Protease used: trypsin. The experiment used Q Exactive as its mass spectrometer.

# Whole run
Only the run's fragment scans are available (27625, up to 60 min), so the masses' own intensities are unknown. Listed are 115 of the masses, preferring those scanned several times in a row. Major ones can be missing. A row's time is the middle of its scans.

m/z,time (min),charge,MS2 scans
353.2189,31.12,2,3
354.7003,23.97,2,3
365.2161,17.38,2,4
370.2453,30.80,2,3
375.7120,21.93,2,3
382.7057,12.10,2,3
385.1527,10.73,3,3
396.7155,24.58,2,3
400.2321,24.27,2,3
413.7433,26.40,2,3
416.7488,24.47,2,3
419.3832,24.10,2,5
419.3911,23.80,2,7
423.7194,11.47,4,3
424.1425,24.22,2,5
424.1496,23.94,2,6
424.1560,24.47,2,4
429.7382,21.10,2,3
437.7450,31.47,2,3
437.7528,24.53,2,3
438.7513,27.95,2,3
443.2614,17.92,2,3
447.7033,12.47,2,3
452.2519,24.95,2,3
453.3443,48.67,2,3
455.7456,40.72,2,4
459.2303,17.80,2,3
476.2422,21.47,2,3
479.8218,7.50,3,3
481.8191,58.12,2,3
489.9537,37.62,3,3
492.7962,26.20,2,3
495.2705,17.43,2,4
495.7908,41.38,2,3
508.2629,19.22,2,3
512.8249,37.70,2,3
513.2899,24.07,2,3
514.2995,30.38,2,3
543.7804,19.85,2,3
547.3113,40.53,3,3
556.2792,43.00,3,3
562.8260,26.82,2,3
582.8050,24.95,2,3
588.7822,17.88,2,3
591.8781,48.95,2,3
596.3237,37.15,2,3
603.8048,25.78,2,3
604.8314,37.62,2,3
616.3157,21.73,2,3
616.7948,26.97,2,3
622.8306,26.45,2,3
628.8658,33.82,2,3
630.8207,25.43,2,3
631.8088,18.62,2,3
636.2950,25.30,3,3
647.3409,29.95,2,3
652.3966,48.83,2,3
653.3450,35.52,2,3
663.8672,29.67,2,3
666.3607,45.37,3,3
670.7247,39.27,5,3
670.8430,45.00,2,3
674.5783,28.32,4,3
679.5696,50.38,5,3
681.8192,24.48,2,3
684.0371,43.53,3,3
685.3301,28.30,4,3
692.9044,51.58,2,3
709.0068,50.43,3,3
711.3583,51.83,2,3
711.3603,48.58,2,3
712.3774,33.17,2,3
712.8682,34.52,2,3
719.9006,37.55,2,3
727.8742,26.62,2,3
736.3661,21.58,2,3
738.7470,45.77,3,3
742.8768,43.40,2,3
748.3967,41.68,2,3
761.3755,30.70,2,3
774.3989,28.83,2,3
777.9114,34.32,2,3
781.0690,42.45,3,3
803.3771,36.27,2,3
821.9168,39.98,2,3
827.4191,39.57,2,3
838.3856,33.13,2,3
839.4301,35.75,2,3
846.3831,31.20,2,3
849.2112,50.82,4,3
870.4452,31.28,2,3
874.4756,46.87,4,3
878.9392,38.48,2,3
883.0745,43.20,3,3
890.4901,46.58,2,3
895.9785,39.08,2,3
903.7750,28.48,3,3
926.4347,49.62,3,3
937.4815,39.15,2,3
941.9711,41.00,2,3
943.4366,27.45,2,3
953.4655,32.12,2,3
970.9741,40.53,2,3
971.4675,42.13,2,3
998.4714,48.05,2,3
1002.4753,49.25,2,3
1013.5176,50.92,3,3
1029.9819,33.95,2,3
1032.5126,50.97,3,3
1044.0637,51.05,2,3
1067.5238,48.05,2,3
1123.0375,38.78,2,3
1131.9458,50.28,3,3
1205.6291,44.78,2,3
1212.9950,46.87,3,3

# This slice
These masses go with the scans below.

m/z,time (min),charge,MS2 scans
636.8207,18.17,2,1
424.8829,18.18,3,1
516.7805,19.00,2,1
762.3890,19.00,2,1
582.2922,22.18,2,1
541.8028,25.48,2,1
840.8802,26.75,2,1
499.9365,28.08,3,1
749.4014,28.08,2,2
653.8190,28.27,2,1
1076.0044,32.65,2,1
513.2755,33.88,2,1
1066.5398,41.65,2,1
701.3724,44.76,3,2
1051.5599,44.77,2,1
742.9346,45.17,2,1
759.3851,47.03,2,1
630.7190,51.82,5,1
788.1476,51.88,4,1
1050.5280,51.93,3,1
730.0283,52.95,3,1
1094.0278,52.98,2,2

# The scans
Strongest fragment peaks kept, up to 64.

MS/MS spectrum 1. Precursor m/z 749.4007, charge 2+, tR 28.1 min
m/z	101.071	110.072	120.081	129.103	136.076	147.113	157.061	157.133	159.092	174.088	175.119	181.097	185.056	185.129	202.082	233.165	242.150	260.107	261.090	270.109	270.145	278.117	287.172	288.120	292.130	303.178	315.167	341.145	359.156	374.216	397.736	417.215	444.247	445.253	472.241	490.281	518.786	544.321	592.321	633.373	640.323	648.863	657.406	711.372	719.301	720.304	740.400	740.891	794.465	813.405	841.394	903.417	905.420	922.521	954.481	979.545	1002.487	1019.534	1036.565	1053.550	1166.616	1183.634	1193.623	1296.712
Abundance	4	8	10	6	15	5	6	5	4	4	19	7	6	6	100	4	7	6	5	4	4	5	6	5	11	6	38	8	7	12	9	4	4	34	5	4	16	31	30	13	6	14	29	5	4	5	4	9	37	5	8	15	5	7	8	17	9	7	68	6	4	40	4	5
Ranked matches:
  SNLFGGQHLVAAQR (prob. 0.99)
Peak assignments: b_2 at 202.082 | y_10 at 1036.565 | y_11 at 1183.634 | b_3 at 315.167 | y_7 at 794.465 | y_4 at 445.253 | y_5 at 544.321 | y_11^2 at 592.321 | y_6 at 657.406 | y_1 at 175.119 | y_9 at 979.545 | y_10^2 at 518.786 | y_12^2 at 648.863 | y_3 at 374.216 | imm. F at 120.081 | precursor-17^2 at 740.891 | y_7^2 at 397.736 | b_8 at 841.394 | imm. H at 110.072 | b_9 at 954.481 | y_10-17 at 1019.534 | int VAA at 242.150 | y_8 at 922.521 | a_3 at 287.172 | y_2 at 303.178 | b_2-17 at 185.056 | b_10 at 1053.550 | y_12 at 1296.712 | a_8 at 813.405 | precursor-18^2 at 740.400 | imm. Q at 101.071 | y_11-17 at 1166.616 | y_9^2 at 490.281 | a_2 at 174.088

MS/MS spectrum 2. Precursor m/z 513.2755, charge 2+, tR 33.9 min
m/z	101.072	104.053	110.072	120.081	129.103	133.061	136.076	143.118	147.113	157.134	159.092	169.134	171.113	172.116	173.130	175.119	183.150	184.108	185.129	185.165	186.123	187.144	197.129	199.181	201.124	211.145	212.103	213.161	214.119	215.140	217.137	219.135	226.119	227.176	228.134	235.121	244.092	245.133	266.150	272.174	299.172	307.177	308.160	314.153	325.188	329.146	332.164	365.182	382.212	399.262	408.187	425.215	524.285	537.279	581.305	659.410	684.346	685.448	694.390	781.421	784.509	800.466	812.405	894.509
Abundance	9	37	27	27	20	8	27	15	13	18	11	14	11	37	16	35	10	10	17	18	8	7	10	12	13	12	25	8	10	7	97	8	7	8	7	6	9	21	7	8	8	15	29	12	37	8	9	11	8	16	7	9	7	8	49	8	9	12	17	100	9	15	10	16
Ranked matches:
  MLSVSGYIR (prob. 0.50)
  other (prob. 0.50)
Peak assignments: y_7 at 781.421 | a_2 at 217.137 | imm. M at 104.053 | y_1 at 175.119 | imm. Y at 136.076 | b_2 at 245.133 | y_6 at 694.390 | y_8 at 894.509 | b_3-18 at 314.153 | b_3 at 332.164 | y_7-18^2 at 382.212

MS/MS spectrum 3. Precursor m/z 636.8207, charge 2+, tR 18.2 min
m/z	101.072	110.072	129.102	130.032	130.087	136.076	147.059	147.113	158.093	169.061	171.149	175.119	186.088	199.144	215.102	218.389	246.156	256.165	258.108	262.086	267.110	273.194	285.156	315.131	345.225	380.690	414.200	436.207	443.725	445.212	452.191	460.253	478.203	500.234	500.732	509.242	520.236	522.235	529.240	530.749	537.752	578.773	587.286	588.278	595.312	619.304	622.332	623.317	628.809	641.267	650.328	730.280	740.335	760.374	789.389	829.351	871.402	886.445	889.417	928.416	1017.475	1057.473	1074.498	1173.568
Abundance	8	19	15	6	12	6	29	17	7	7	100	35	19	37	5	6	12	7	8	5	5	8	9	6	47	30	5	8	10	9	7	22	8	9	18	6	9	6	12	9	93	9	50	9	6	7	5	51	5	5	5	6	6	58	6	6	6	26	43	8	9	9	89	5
Ranked matches:
  VVGQEHYDVAR (prob. 0.99)
Peak assignments: a_2 at 171.149 | y_9^2 at 537.752 | y_9 at 1074.498 | y_6 at 760.374 | y_5 at 623.317 | y_10^2 at 587.286 | y_3 at 345.225 | y_7 at 889.417 | b_2 at 199.144 | y_1 at 175.119 | y_6^2 at 380.690 | y_4 at 460.253 | int GQ at 186.088 | imm. H at 110.072 | y_8-17^2 at 500.732 | y_9-17^2 at 529.240 | y_2 at 246.156 | y_9-17 at 1057.473 | y_10-17^2 at 578.773 | int VGQ at 285.156 | y_8 at 1017.475 | y_7^2 at 445.212 | y_8-18^2 at 500.234 | int QE at 258.108 | y_7-18^2 at 436.207 | b_8 at 928.416 | imm. Q at 101.072 | b_3 at 256.165 | y_1-17 at 158.093 | int GQEH at 452.191 | imm. Y at 136.076 | int GQE at 315.131 | y_7-18 at 871.402 | y_8^2 at 509.242 | a_6 at 622.332 | y_10 at 1173.568 | b_6 at 650.328 | int VGQE at 414.200 | int DV at 215.102 | int EH at 267.110

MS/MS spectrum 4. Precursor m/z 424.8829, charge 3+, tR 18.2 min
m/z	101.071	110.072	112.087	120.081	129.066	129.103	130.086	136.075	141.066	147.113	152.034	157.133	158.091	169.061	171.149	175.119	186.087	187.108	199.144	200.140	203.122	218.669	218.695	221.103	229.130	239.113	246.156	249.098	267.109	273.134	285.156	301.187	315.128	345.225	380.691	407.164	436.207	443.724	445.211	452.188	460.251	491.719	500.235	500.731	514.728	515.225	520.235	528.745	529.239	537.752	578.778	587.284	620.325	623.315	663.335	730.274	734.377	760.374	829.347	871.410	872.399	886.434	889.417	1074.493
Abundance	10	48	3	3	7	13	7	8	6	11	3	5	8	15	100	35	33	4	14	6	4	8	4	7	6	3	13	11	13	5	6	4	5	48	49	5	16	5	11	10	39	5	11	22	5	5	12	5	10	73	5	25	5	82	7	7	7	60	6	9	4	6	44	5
Same neutral mass as scan 3, in a different charge state and at about the same time. Recurring here: scan 3's y_5, y_6, y_6^2, y_7, y_7^2, y_9, y_9^2 and y_10^2.
Ranked matches:
  VVGQEHYDVAR (prob. 0.99)
Peak assignments: a_2 at 171.149 | y_5 at 623.315 | y_9^2 at 537.752 | y_6 at 760.374 | y_6^2 at 380.691 | y_3 at 345.225 | imm. H at 110.072 | y_7 at 889.417 | y_4 at 460.251 | y_1 at 175.119 | int GQ at 186.087 | y_10^2 at 587.284 | y_8-17^2 at 500.731 | y_7-18^2 at 436.207 | b_2 at 199.144 | y_2 at 246.156 | int EH at 267.109 | y_8-18^2 at 500.235 | y_7^2 at 445.211 | int EH-18 at 249.098 | int GQEH at 452.188 | imm. Q at 101.071 | y_9-17^2 at 529.239 | y_7-18 at 871.410 | imm. Y at 136.075 | y_1-17 at 158.091 | y_2-17 at 229.130 | int VGQ at 285.156 | int GQE at 315.128 | y_10-17^2 at 578.778 | y_9 at 1074.493 | int HYDV at 515.225 | y_9-18^2 at 528.745 | int EH-28 at 239.113 | imm. R-17 at 112.087

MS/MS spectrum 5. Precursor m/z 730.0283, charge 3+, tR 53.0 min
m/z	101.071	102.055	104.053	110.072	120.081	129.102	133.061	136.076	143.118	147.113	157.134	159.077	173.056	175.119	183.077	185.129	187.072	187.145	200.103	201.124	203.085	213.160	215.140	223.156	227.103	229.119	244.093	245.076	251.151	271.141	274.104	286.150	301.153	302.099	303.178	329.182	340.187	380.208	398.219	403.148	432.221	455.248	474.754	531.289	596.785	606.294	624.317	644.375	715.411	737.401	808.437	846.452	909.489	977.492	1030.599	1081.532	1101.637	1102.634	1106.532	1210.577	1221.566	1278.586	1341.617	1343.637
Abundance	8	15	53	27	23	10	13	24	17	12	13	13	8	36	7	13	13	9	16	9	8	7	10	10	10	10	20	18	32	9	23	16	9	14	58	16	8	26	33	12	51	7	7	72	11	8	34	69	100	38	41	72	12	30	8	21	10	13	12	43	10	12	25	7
Ranked matches:
  HLFPELATGDEMMALVEQR isolated at M+1 (prob. 0.99)
Peak assignments: y_6 at 715.411 | y_4 at 531.289 | y_7 at 846.452 | y_5 at 644.375 | y_2 at 303.178 | imm. M at 104.053 | y_3 at 432.221 | b_11 at 1210.577 | b_7 at 808.437 | b_6 at 737.401 | y_1 at 175.119 | b_5 at 624.317 | b_3 at 398.219 | b_2 at 251.151 | y_8 at 977.492 | imm. H at 110.072 | b_3-18 at 380.208 | b_12 at 1341.617 | int TGD at 274.104 | imm. F at 120.081 | b_10 at 1081.532 | int DE at 245.076 | y_2-17 at 286.150 | imm. E at 102.055 | int GDE at 302.099 | int LA at 185.129 | int TG at 159.077 | int LA-28 at 157.134 | y_11 at 1278.586 | b_8 at 909.489 | int TGDE at 403.148 | y_9 at 1106.532 | b_11-18^2 at 596.785 | int PE at 227.103 | y_10 at 1221.566 | int VE at 229.119 | a_2 at 223.156 | int VE-28 at 201.124 | int GD at 173.056 | int PEL at 340.187 | int MA at 203.085 | imm. Q at 101.071 | int LV at 213.160 | b_9-18^2 at 474.754 | b_8^2 at 455.248

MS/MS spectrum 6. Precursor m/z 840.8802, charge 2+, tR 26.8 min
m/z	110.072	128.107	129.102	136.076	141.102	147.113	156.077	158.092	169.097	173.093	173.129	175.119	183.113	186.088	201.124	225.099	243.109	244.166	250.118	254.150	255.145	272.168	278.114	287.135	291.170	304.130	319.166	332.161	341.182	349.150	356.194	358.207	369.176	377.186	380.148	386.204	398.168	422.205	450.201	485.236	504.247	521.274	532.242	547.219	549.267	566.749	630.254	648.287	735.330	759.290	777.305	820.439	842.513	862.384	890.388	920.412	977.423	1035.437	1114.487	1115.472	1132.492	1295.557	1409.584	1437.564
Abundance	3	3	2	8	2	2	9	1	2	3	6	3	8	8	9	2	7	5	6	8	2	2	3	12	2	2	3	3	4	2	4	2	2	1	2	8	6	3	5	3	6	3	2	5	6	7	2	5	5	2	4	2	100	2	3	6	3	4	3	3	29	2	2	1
Ranked matches:
  VTANYPDGQSYELSH (prob. 0.99)
Peak assignments: y_10 at 1132.492 | int TAN at 287.135 | b_2 at 201.124 | y_1 at 156.077 | b_4 at 386.204 | b_2-18 at 183.113 | b_3-18 at 254.150 | imm. Y at 136.076 | int AN at 186.088 | y_2 at 243.109 | y_10^2 at 566.749 | int PDGQ at 398.168 | y_8 at 920.412 | int NY-28 at 250.118 | a_2 at 173.129 | b_5 at 549.267 | y_6 at 735.330 | a_3 at 244.166 | int TANY at 450.201 | y_9 at 1035.437 | y_3 at 356.194 | a_5 at 521.274 | imm. H at 110.072 | int NY at 278.114 | y_10-18 at 1114.487 | y_4 at 485.236 | y_10-17 at 1115.472 | int TA at 173.093 | y_11 at 1295.557 | int ANY at 349.150 | b_5-17 at 532.242 | b_4-17 at 369.176 | a_4 at 358.207 | y_2-18 at 225.099 | int SYE at 380.148 | int AN-28 at 158.092

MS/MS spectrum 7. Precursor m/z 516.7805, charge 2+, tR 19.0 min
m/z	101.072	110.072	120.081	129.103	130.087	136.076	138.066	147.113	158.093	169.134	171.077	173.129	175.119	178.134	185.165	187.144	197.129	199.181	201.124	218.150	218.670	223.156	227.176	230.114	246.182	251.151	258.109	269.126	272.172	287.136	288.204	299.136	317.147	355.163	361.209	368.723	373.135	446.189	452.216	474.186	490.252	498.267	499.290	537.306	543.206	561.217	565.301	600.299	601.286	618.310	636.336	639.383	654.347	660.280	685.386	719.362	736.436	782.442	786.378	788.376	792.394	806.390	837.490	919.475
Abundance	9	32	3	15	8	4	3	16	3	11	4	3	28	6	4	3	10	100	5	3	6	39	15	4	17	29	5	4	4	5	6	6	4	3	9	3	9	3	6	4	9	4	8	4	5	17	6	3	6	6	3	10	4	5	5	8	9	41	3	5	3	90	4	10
Ranked matches:
  LISTQEDVK (prob. 0.90)
Peak assignments: a_2 at 199.181 | y_7 at 806.390 | y_2 at 246.182 | y_1 at 147.113 | y_1-18 at 129.103 | b_2 at 227.176 | y_8 at 919.475 | int QED at 373.135 | y_4 at 490.252 | y_3 at 361.209 | imm. Q at 101.072 | y_6 at 719.362 | y_1-17 at 130.087 | y_5 at 618.310 | y_5-17 at 601.286 | int STQ-18 at 299.136 | y_7-18 at 788.376 | int QE at 258.109 | int IS at 201.124 | int STQ at 317.147 | int TQ at 230.114 | b_6-18 at 654.347 | int TQED at 474.186 | int STQE at 446.189 | int IS-28 at 173.129 | y_5-18 at 600.299

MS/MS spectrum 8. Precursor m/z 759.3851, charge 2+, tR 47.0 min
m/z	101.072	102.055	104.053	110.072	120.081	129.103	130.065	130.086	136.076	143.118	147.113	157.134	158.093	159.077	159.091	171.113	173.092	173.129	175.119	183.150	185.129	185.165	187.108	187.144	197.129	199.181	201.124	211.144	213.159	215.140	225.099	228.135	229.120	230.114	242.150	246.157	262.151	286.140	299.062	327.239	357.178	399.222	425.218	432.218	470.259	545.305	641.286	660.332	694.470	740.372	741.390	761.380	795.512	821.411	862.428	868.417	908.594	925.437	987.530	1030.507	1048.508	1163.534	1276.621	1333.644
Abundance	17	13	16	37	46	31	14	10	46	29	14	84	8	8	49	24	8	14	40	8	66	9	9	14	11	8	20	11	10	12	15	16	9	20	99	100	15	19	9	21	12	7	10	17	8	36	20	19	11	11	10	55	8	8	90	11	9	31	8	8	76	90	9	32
Ranked matches:
  ALGLDWTTDIADAR (prob. 0.99)
Peak assignments: y_2 at 246.157 | b_3 at 242.150 | y_10 at 1163.534 | y_8 at 862.428 | a_2 at 157.134 | y_9 at 1048.508 | b_2 at 185.129 | y_7 at 761.380 | imm. W at 159.091 | y_1 at 175.119 | y_5 at 545.305 | y_12 at 1333.644 | int LG-28 at 143.118 | int LG at 171.113 | int LD-28 at 201.124 | int GLD at 286.140 | y_6 at 660.332 | y_4 at 432.218 | y_11 at 1276.621 | int LD at 229.120 | b_5 at 470.259 | y_1-17 at 158.093 | int LGLD at 399.222

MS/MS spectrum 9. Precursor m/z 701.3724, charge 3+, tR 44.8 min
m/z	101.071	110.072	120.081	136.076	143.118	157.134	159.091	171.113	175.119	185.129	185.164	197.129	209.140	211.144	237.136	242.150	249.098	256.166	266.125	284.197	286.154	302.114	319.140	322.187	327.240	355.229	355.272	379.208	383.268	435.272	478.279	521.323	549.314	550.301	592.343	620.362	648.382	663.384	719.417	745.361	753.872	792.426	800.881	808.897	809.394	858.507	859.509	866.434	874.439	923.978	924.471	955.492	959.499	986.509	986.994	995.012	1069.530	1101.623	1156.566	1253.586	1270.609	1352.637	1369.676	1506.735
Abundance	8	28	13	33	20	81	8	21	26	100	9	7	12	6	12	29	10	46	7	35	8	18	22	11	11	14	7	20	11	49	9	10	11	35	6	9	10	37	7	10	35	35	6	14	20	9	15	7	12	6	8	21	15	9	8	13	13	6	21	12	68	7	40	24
Ranked matches:
  IAAVLQHVNSNYEIDLFR (prob. 0.99)
Peak assignments: b_2 at 185.129 | a_2 at 157.134 | y_10 at 1270.609 | y_3 at 435.272 | b_3 at 256.166 | y_11 at 1369.676 | y_5 at 663.384 | y_4 at 550.301 | y_12^2 at 753.872 | y_6 at 792.426 | int AVL at 284.197 | imm. Y at 136.076 | int LQ at 242.150 | imm. H at 110.072 | y_1 at 175.119 | y_12 at 1506.735 | y_7 at 955.492 | y_9 at 1156.566 | int AV at 171.113 | int LQH at 379.208 | int AV-28 at 143.118 | y_13-17^2 at 809.394 | y_16^2 at 959.499 | y_13-18^2 at 808.897 | y_17^2 at 995.012 | y_8 at 1069.530 | imm. F at 120.081 | y_10-17 at 1253.586 | y_14^2 at 874.439 | int HV at 237.136 | int HV-28 at 209.140 | y_2 at 322.187 | y_12-17^2 at 745.361 | y_17-17^2 at 986.509 | int VLQH at 478.279 | y_15^2 13C at 924.471 | imm. Q at 101.071 | y_11-17 at 1352.637 | int QH at 266.125 | y_15^2 at 923.978

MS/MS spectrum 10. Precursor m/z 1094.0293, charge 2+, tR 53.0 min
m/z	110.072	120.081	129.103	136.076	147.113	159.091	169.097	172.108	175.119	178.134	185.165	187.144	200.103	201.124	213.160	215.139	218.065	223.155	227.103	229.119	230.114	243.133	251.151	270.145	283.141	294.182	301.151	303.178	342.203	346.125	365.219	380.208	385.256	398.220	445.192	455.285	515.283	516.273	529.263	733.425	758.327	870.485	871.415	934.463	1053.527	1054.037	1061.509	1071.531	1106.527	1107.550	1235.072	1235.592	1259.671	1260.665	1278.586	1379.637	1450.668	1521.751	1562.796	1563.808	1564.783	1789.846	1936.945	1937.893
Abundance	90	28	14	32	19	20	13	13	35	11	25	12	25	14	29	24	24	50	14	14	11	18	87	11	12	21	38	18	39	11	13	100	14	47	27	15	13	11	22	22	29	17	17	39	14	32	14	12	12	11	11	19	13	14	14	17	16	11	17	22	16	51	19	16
Ranked matches:
  HLFPELATGDEMMALVEQR (prob. 0.90)
Peak assignments: b_3-18 at 380.208 | imm. H at 110.072 | b_2 at 251.151 | y_16 at 1789.846 | a_2 at 223.155 | b_3 at 398.220 | int LVE at 342.203 | y_1 at 175.119 | imm. F at 120.081 | y_2 at 303.178 | y_12 at 1379.637 | y_13 at 1450.668 | y_11 at 1278.586 | y_9 at 1106.527 | int ATG at 230.114

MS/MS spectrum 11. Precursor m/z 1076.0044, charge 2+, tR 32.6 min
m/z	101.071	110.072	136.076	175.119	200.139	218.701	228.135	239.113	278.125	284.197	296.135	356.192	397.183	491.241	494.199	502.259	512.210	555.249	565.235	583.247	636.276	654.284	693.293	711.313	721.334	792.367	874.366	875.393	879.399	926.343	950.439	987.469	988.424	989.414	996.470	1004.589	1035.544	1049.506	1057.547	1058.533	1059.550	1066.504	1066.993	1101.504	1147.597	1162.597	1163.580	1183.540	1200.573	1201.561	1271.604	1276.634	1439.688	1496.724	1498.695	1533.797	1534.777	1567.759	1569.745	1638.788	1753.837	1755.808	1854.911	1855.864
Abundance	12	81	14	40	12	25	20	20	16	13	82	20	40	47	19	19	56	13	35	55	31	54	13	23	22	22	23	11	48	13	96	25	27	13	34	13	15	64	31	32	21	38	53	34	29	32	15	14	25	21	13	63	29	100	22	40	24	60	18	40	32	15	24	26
Ranked matches:
  TGHTDAAGYNLVASATEGQMR isolated at M+1 (prob. 0.99)
Peak assignments: y_14 at 1496.724 | y_9 at 950.439 | b_3 at 296.135 | imm. H at 110.072 | y_10 at 1049.506 | y_12 at 1276.634 | y_15 at 1567.759 | b_5 at 512.210 | b_6 at 583.247 | b_7 at 654.284 | precursor-17^2 at 1066.993 | y_8 at 879.399 | y_4 at 491.241 | y_1 at 175.119 | y_16 at 1638.788 | b_4 at 397.183 | precursor-18^2 at 1066.504 | b_6-18 at 565.235 | b_11 at 1101.504 | y_19^2 at 996.470 | y_11 at 1162.597 | y_17 at 1753.837 | b_7-18 at 636.276 | y_13 at 1439.688 | b_10 at 988.424 | b_12 at 1200.573 | y_19-18^2 at 987.469 | b_9 at 874.366 | b_8 at 711.313 | y_6 at 721.334 | y_7 at 792.367 | int NL at 228.135 | int HT at 239.113 | b_5-18 at 494.199 | b_3-18 at 278.125 | imm. Y at 136.076 | b_12-17 at 1183.540 | a_6 at 555.249 | b_8-18 at 693.293 | int LVA at 284.197 | b_13 at 1271.604 | imm. Q at 101.071 | int NL-28 at 200.139

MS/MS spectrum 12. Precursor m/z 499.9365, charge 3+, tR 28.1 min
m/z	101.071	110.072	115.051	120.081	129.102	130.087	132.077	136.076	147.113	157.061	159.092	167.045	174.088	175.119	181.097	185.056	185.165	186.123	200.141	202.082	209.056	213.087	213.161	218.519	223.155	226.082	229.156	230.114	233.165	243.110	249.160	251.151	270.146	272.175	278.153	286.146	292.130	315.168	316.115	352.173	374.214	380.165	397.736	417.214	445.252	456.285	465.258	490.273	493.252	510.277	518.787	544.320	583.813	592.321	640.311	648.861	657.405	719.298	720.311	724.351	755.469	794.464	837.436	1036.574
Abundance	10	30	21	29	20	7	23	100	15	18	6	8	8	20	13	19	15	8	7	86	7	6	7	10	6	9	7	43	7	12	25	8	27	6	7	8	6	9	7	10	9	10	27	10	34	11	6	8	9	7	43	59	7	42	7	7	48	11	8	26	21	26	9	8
Same neutral mass as scan 1, at another charge and at about the same time. Shared peaks include that scan's y_6, y_7, y_7^2, y_9^2, y_10, y_10^2, y_11^2 and y_12^2.
Ranked matches:
  SNLFGGQHLVAAQR (prob. 0.99)
Peak assignments: b_2 at 202.082 | y_5 at 544.320 | y_6 at 657.405 | y_10^2 at 518.787 | y_11^2 at 592.321 | y_4 at 445.252 | imm. H at 110.072 | imm. F at 120.081 | y_7^2 at 397.736 | y_7 at 794.464 | int GG at 115.051 | y_1 at 175.119 | b_2-17 at 185.056 | int LV-28 at 185.165 | int GGQ at 243.110 | int GGQH at 380.165 | imm. Q at 101.071 | b_3 at 315.168 | y_3 at 374.214 | a_2 at 174.088 | y_10 at 1036.574 | int HL at 251.151 | y_9^2 at 490.273 | y_10-17^2 at 510.277 | int LV at 213.161 | y_12^2 at 648.861 | y_11-17^2 at 583.813 | int HL-28 at 223.155

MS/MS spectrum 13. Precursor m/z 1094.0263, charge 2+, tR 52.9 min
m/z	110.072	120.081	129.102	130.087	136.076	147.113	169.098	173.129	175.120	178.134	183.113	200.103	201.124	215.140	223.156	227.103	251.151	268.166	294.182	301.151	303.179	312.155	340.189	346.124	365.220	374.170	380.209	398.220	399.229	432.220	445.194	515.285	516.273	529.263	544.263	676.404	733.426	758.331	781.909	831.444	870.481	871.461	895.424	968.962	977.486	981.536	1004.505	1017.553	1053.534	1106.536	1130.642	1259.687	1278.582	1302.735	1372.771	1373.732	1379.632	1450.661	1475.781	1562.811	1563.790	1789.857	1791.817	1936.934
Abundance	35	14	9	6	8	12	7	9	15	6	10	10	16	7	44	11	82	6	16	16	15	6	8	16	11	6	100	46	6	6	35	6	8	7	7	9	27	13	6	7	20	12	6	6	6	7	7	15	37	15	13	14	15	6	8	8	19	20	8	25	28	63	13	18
Same precursor as scan 10 and at about the same time. Recurring here: scan 10's b_3, y_1, y_2, y_9, y_11, y_12, y_13 and y_16.
Ranked matches:
  HLFPELATGDEMMALVEQR (prob. 0.90)
Peak assignments: b_3-18 at 380.209 | b_2 at 251.151 | y_16 at 1789.857 | b_3 at 398.220 | a_2 at 223.156 | imm. H at 110.072 | y_13 at 1450.661 | y_12 at 1379.632 | y_17 at 1936.934 | y_9 at 1106.536 | y_11 at 1278.582 | y_2 at 303.179 | y_1 at 175.120 | imm. F at 120.081 | int PE at 227.103 | int PEL at 340.189 | y_8 at 977.486 | y_3 at 432.220 | y_17^2 at 968.962 | y_16^2 at 895.424 | int FPE at 374.170

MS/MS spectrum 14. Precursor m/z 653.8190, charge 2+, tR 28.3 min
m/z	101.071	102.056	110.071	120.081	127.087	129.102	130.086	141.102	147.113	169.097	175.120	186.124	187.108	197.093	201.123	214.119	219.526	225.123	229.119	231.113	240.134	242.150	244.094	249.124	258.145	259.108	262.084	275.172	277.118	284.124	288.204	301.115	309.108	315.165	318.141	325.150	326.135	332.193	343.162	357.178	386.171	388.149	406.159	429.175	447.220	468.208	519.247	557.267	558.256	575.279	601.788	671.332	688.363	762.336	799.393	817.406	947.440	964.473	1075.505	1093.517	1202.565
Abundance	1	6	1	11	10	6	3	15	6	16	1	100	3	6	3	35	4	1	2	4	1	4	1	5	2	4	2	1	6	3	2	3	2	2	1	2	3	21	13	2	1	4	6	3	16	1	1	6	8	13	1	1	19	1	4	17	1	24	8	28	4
Ranked matches:
  NVEFEIQDGQK (prob. 0.99)
Peak assignments: a_2 at 186.124 | b_2 at 214.119 | y_9 at 1093.517 | y_8 at 964.473 | y_3 at 332.193 | y_6 at 688.363 | y_7 at 817.406 | y_4 at 447.220 | b_3 at 343.162 | y_5 at 575.279 | imm. F at 120.081 | y_5-17 at 558.256 | y_9-18 at 1075.505 | imm. E at 102.056 | y_1-18 at 129.102 | int EF at 277.118 | y_1 at 147.113 | int EFE at 406.159 | y_5-18 at 557.267 | b_2-17 at 197.093 | int EF-28 at 249.124 | int EF-18 at 259.108 | int EFE-18 at 388.149 | y_7-18 at 799.393 | int IQ at 242.150 | b_3-17 at 326.135 | int VE-28 at 201.123 | int QDG at 301.115 | int QDGQ at 429.175 | y_1-17 at 130.086 | int VE at 229.119 | y_2-17 at 258.145 | a_3 at 315.165 | int IQD at 357.178 | b_3-18 at 325.150 | int QD at 244.094 | y_8-17 at 947.440 | y_2 at 275.172 | imm. Q at 101.071 | int EFEI at 519.247 | y_6-17 at 671.332

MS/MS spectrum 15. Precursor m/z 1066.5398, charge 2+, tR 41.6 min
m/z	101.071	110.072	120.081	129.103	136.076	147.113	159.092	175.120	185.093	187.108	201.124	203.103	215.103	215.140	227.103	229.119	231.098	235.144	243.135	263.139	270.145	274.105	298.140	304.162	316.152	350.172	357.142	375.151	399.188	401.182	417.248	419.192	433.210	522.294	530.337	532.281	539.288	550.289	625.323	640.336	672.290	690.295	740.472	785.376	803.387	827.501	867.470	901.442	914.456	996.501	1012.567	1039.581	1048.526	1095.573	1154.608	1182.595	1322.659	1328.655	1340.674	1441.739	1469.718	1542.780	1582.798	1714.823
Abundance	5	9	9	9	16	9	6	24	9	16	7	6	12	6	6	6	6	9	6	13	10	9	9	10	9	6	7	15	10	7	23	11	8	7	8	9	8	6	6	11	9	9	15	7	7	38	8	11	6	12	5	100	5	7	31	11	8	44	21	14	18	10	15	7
Ranked matches:
  VYSSIIEGTSVENLTTGYAK (prob. 0.99)
Peak assignments: y_13 at 1340.674 | y_14 at 1469.718 | imm. Y at 136.076 | y_15 at 1582.798 | int EGTS at 375.151 | b_2 at 263.139 | y_9 at 996.501 | y_6 at 640.336 | b_4-18 at 419.192 | y_11 at 1182.595 | y_1 at 147.113 | a_2 at 235.144 | y_1-18 at 129.103 | b_5-18 at 532.281 | y_5 at 539.288 | y_8 at 867.470 | y_13-18 at 1322.659 | y_2-17 at 201.124 | a_5 at 522.294 | y_10 at 1095.573 | b_5 at 550.289 | b_3 at 350.172
Probably mixed in: DVTTGDTLC(pam)DPDSPIILER (2+, m/z 1066.02): y_1 at 175.120 | b_2 at 215.103 | y_2 at 304.162 | b_3 at 316.152 | y_3 at 417.248 | b_7 at 690.295 | y_6 at 740.472 | y_7 at 827.501 | y_9 at 1039.581 | y_10 at 1154.608 | y_11 at 1328.655 | y_12 at 1441.739 | y_13 at 1542.780

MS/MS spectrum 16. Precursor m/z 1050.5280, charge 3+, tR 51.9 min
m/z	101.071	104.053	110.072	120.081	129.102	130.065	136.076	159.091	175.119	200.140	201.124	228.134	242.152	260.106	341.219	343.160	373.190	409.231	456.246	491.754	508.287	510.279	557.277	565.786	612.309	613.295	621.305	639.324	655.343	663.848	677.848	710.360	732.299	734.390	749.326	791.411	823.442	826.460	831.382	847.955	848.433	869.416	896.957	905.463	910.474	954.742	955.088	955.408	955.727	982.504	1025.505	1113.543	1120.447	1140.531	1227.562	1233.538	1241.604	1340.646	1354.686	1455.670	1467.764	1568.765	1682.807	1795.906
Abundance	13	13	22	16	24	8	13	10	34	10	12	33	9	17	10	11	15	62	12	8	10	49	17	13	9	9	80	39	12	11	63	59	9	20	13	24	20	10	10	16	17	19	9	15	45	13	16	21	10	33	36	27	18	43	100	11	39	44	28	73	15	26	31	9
Ranked matches:
  IKEHMTEIMQLLNLDLSDDSLAETPHR (prob. 0.99)
Peak assignments: y_11 at 1227.562 | b_10^2 at 621.305 | y_13 at 1455.670 | b_11^2 at 677.848 | y_3 at 409.231 | y_6 at 710.360 | y_4 at 510.279 | y_8 at 910.474 | y_12 at 1340.646 | y_10 at 1140.531 | b_5 at 639.324 | b_10 at 1241.604 | y_9 at 1025.505 | y_1 at 175.119 | b_8 at 982.504 | int LN at 228.134 | y_15 at 1682.807 | b_11 at 1354.686 | b_9 at 1113.543 | y_14 at 1568.765 | b_13^2 at 791.411 | imm. H at 110.072 | b_12^2 at 734.390 | y_7 at 823.442 | b_7 at 869.416 | b_9^2 at 557.277 | int MQ at 260.106 | b_14^2 at 847.955 | b_15^2 at 905.463 | b_12 at 1467.764 | int IMQ at 373.190 | imm. Q at 101.071 | imm. M at 104.053 | int LS at 201.124 | int LNLD at 456.246 | int NLD at 343.160 | int LLN at 341.219 | int LN-28 at 200.140 | b_4 at 508.287 | int QL at 242.152 | b_15-17^2 at 896.957 | b_8^2 at 491.754

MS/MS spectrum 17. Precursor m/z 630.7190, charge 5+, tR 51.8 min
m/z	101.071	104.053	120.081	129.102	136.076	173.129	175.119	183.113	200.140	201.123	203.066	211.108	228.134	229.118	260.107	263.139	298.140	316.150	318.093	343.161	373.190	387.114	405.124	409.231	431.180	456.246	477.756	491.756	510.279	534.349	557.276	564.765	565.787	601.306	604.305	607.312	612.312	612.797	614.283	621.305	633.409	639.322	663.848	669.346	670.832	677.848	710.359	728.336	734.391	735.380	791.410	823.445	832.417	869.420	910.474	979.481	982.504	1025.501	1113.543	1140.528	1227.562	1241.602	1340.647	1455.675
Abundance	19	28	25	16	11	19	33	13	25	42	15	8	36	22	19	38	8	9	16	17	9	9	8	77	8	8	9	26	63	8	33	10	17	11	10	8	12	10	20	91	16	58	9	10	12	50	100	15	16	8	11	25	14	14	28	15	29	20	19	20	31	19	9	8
Same neutral mass as scan 16, in a different charge state and at about the same time. Recurring here: scan 16's y_6, y_7, y_8, y_9, y_10, y_11, y_12 and y_13.
Ranked matches:
  IKEHMTEIMQLLNLDLSDDSLAETPHR (prob. 0.99)
Peak assignments: y_6 at 710.359 | b_10^2 at 621.305 | y_3 at 409.231 | y_4 at 510.279 | b_11^2 at 677.848 | int LS at 201.123 | int LN at 228.134 | b_9^2 at 557.276 | y_1 at 175.119 | y_11 at 1227.562 | b_8 at 982.504 | y_8 at 910.474 | imm. M at 104.053 | b_8^2 at 491.756 | y_7 at 823.445 | int LN-28 at 200.140 | int LD at 229.118 | y_10 at 1140.528 | y_9 at 1025.501 | y_11^2 at 614.283 | int MQ at 260.107 | imm. Q at 101.071 | int LS-28 at 173.129 | b_9 at 1113.543 | b_10 at 1241.602 | int NLD at 343.161 | b_12^2 at 734.391 | int SDD at 318.093 | y_13^2 at 728.336 | int SD at 203.066 | b_7 at 869.420 | int LS-18 at 183.113 | y_12^2 at 670.832 | b_13^2 at 791.410 | b_10-17^2 at 612.797 | int IMQ at 373.190 | y_12 at 1340.647 | int DLS at 316.150 | int DLSD at 431.180 | int SDDS at 405.124 | int LNLD at 456.246 | y_13 at 1455.675 | int DLS-18 at 298.140

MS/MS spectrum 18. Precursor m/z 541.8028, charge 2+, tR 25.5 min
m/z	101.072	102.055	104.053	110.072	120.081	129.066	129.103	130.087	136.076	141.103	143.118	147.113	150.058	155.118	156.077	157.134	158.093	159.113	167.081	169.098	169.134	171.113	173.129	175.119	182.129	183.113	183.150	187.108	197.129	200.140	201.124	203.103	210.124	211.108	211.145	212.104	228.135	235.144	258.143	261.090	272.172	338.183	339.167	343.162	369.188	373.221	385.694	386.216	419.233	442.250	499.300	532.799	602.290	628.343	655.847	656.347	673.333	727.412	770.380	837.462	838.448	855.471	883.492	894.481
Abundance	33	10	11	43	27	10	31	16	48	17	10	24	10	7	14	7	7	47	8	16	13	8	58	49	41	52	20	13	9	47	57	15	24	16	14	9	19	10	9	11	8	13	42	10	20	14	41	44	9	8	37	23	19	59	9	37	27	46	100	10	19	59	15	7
Ranked matches:
  QVQVELPNR (prob. 0.99)
Peak assignments: y_7 at 855.471 | y_5 at 628.343 | y_1 at 175.119 | a_2 at 200.140 | y_6 at 727.412 | y_3 at 386.216 | b_3-17 at 339.167 | y_4 at 499.300 | a_1 at 101.072 | b_2-18 at 210.124 | precursor-18^2 at 532.799 | y_3-17 at 369.188 | y_7-17 at 838.448 | b_2 at 228.135 | b_2-17 at 211.108 | b_3-18 at 338.183 | imm. E at 102.055 | y_7-18 at 837.462 | y_7-18^2 at 419.233 | y_1-17 at 158.093

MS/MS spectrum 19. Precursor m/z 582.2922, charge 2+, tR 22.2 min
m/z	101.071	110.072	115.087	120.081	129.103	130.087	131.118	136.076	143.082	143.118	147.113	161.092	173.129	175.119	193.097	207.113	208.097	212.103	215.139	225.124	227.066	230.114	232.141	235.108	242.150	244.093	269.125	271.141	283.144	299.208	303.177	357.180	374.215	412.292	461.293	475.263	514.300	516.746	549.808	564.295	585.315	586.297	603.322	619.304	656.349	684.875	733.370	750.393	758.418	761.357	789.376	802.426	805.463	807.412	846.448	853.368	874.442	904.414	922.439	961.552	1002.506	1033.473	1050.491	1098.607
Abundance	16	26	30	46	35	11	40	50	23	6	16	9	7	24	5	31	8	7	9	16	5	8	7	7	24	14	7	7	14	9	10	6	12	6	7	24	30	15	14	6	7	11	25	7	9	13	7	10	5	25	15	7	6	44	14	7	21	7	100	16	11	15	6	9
Ranked matches:
  LQDGFQTAAGR (prob. 0.90)
Peak assignments: y_9 at 922.439 | imm. F at 120.081 | y_8 at 807.412 | y_6 at 603.322 | y_5 at 475.263 | y_1 at 175.119 | b_2 at 242.150 | b_2-17 at 225.124 | imm. Q at 101.071 | y_10-17 at 1033.473 | y_10-18^2 at 516.746 | y_4 at 374.215 | y_6-17 at 586.297 | y_7 at 750.393 | y_3 at 303.177 | y_2 at 232.141 | y_7-17 at 733.370 | y_6-18 at 585.315 | b_3 at 357.180 | y_10 at 1050.491

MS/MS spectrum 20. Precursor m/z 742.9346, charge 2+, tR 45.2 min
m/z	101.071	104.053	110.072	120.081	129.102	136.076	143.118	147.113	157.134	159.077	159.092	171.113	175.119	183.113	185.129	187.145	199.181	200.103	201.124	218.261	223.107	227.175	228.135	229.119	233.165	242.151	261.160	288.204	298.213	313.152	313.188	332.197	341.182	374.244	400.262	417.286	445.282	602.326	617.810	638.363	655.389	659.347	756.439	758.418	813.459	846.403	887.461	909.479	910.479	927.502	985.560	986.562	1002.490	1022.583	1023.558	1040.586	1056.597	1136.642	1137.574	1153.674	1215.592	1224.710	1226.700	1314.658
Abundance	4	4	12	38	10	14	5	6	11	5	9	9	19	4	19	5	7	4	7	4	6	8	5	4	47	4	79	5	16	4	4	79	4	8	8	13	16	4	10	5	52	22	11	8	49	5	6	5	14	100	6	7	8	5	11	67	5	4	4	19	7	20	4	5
Ranked matches:
  FLALLNGTPNGVIR (prob. 0.99)
Peak assignments: y_9 at 927.502 | b_3 at 332.197 | b_2 at 261.160 | y_10 at 1040.586 | y_6 at 655.389 | y_8 at 813.459 | a_2 at 233.165 | imm. F at 120.081 | y_12 at 1224.710 | y_1 at 175.119 | y_11 at 1153.674 | int LA at 185.129 | b_4 at 445.282 | int LAL at 298.213 | y_9-17 at 910.479 | a_4 at 417.286 | b_10-18 at 1023.558 | int LA-28 at 157.134 | y_7 at 756.439 | int LL at 227.175 | int LL-28 at 199.181 | y_2 at 288.204 | y_6-17 at 638.363 | int LN at 228.135 | y_10-18 at 1022.583 | int GT at 159.077 | y_11-17 at 1136.642 | int TPN at 313.152

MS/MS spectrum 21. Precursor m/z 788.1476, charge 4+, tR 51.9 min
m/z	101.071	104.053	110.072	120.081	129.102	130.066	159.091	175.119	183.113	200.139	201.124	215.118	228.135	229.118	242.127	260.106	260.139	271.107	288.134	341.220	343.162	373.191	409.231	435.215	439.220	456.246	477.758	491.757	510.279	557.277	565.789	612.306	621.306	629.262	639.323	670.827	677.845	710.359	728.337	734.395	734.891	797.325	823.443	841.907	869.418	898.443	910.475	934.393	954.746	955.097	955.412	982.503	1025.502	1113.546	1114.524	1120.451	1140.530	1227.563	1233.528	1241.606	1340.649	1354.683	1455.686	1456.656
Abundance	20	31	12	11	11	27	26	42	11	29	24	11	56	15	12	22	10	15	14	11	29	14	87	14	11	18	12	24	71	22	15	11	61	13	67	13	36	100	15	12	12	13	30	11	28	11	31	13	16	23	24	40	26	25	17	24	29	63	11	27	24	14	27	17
The same neutral mass as scan 16, at another charge and at about the same time. Recurring here: that scan's y_6, y_7, y_8, y_9, y_10, y_11, y_12 and y_13.
Ranked matches:
  IKEHMTEIMQLLNLDLSDDSLAETPHR (prob. 0.99)
Peak assignments: y_6 at 710.359 | y_3 at 409.231 | y_4 at 510.279 | b_5 at 639.323 | y_11 at 1227.563 | b_10^2 at 621.306 | int LN at 228.135 | y_1 at 175.119 | b_8 at 982.503 | b_11^2 at 677.845 | imm. M at 104.053 | y_8 at 910.475 | y_7 at 823.443 | int LN-28 at 200.139 | y_10 at 1140.530 | int NLD at 343.162 | b_7 at 869.418 | b_10 at 1241.606 | y_13 at 1455.686 | y_9 at 1025.502 | b_9 at 1113.546 | int LS at 201.124 | y_12 at 1340.649 | b_8^2 at 491.757 | b_9^2 at 557.277 | int MQ at 260.106 | imm. Q at 101.071 | int LNLD at 456.246 | y_13^2 at 728.337 | int LD at 229.118 | int IMQ at 373.191 | b_11 at 1354.683 | b_7^2 at 435.215 | y_12^2 at 670.827 | b_12^2 13C at 734.891 | imm. H at 110.072 | b_12^2 at 734.395 | y_15^2 at 841.907 | int LLN at 341.220 | b_10-18^2 at 612.306 | y_16^2 at 898.443 | int LS-18 at 183.113

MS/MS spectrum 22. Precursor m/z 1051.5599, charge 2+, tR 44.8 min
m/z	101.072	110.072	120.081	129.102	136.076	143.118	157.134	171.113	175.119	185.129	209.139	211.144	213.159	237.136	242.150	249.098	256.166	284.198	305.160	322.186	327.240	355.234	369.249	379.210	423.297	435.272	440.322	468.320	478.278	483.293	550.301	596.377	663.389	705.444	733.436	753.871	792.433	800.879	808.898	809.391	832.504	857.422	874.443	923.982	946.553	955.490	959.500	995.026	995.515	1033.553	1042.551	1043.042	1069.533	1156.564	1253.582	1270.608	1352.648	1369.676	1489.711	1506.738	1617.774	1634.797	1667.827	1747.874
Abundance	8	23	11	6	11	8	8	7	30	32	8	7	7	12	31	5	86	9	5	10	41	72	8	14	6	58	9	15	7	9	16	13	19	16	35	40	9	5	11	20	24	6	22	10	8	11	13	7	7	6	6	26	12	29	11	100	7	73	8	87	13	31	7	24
The same neutral mass as scan 9, at another charge and at about the same time. Shared peaks include that scan's y_9, y_10, y_11, y_12, y_12^2, y_14^2, y_15^2 and y_16^2.
Ranked matches:
  IAAVLQHVNSNYEIDLFR (prob. 0.99)
Peak assignments: y_10 at 1270.608 | y_12 at 1506.738 | b_3 at 256.166 | y_11 at 1369.676 | b_4 at 355.234 | y_3 at 435.272 | a_4 at 327.240 | y_12^2 at 753.871 | b_7 at 733.436 | b_2 at 185.129 | y_13 at 1634.797 | int LQ at 242.150 | y_1 at 175.119 | y_9 at 1156.564 | precursor-17^2 at 1043.042 | b_8 at 832.504 | y_14 at 1747.874 | imm. H at 110.072 | y_14^2 at 874.443 | y_13-17^2 at 809.391 | y_5 at 663.389 | y_4 at 550.301 | a_7 at 705.444 | b_5 at 468.320 | int LQH at 379.210 | y_13-17 at 1617.774 | y_16^2 at 959.500 | b_6 at 596.377 | int HV at 237.136 | y_8 at 1069.533 | y_7 at 955.490 | y_13-18^2 at 808.898 | imm. Y at 136.076 | y_10-17 at 1253.582 | imm. F at 120.081 | y_2 at 322.186 | y_15^2 at 923.982 | a_5 at 440.322 | y_6 at 792.433 | int AVL at 284.198 | y_12-17 at 1489.711 | imm. Q at 101.072 | int AV-28 at 143.118 | int HV-28 at 209.139 | b_9 at 946.553 | a_2 at 157.134 | int AV at 171.113 | y_11-17 at 1352.648 | b_15 at 1667.827 | int VLQH at 478.278 | int VL at 213.159 | precursor-18^2 at 1042.551 | y_2-17 at 305.160

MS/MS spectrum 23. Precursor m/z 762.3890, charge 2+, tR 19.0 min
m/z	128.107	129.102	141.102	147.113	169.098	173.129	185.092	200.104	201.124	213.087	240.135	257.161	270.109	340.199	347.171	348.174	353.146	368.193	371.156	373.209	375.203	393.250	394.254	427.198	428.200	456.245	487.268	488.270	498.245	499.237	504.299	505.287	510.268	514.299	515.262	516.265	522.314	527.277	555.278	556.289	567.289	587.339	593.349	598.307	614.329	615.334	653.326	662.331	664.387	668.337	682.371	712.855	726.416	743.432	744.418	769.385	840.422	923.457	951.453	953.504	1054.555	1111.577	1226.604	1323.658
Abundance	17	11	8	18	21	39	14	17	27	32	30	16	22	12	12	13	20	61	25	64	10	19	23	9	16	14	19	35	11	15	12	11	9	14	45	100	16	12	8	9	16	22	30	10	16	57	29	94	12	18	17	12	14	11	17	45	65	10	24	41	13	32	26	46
Ranked matches:
  VTPN(deam)GTLATTGHPEK (prob. 0.99)
Peak assignments: y_13^2 at 662.331 | y_8 at 840.422 | y_3 at 373.209 | y_13 at 1323.658 | y_7 at 769.385 | y_9 at 953.504 | a_2 at 173.129 | y_11 at 1111.577 | y_13-18^2 at 653.326 | b_2 at 201.124 | y_12 at 1226.604 | int TPN(deam)G at 371.156 | int PN(deam)G at 270.109 | y_6 at 668.337 | y_1 at 147.113 | y_5 at 567.289 | y_10 at 1054.555 | y_14^2 at 712.855 | y_1-18 at 129.102 | y_4 at 510.268 | y_11^2 at 556.289 | int PN(deam)GTLA at 555.278

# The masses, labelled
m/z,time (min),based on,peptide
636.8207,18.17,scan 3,VVGQEHYDVAR
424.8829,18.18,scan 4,VVGQEHYDVAR
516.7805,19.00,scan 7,LISTQEDVK
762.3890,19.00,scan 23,VTPN(deam)GTLATTGHPEK
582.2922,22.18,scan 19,LQDGFQTAAGR
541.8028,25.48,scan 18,QVQVELPNR
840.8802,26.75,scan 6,VTANYPDGQSYELSH
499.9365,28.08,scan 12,SNLFGGQHLVAAQR
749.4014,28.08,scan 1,SNLFGGQHLVAAQR
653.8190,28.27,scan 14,NVEFEIQDGQK
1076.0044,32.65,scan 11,TGHTDAAGYNLVASATEGQMR isolated at M+1
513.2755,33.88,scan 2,MLSVSGYIR (uncertain)
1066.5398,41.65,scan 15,VYSSIIEGTSVENLTTGYAK
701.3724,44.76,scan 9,IAAVLQHVNSNYEIDLFR
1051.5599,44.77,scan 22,IAAVLQHVNSNYEIDLFR
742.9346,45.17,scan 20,FLALLNGTPNGVIR
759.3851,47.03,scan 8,ALGLDWTTDIADAR
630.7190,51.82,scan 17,IKEHMTEIMQLLNLDLSDDSLAETPHR
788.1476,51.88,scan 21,IKEHMTEIMQLLNLDLSDDSLAETPHR
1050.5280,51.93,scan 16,IKEHMTEIMQLLNLDLSDDSLAETPHR
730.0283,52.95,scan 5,HLFPELATGDEMMALVEQR isolated at M+1
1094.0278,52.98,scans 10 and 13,HLFPELATGDEMMALVEQR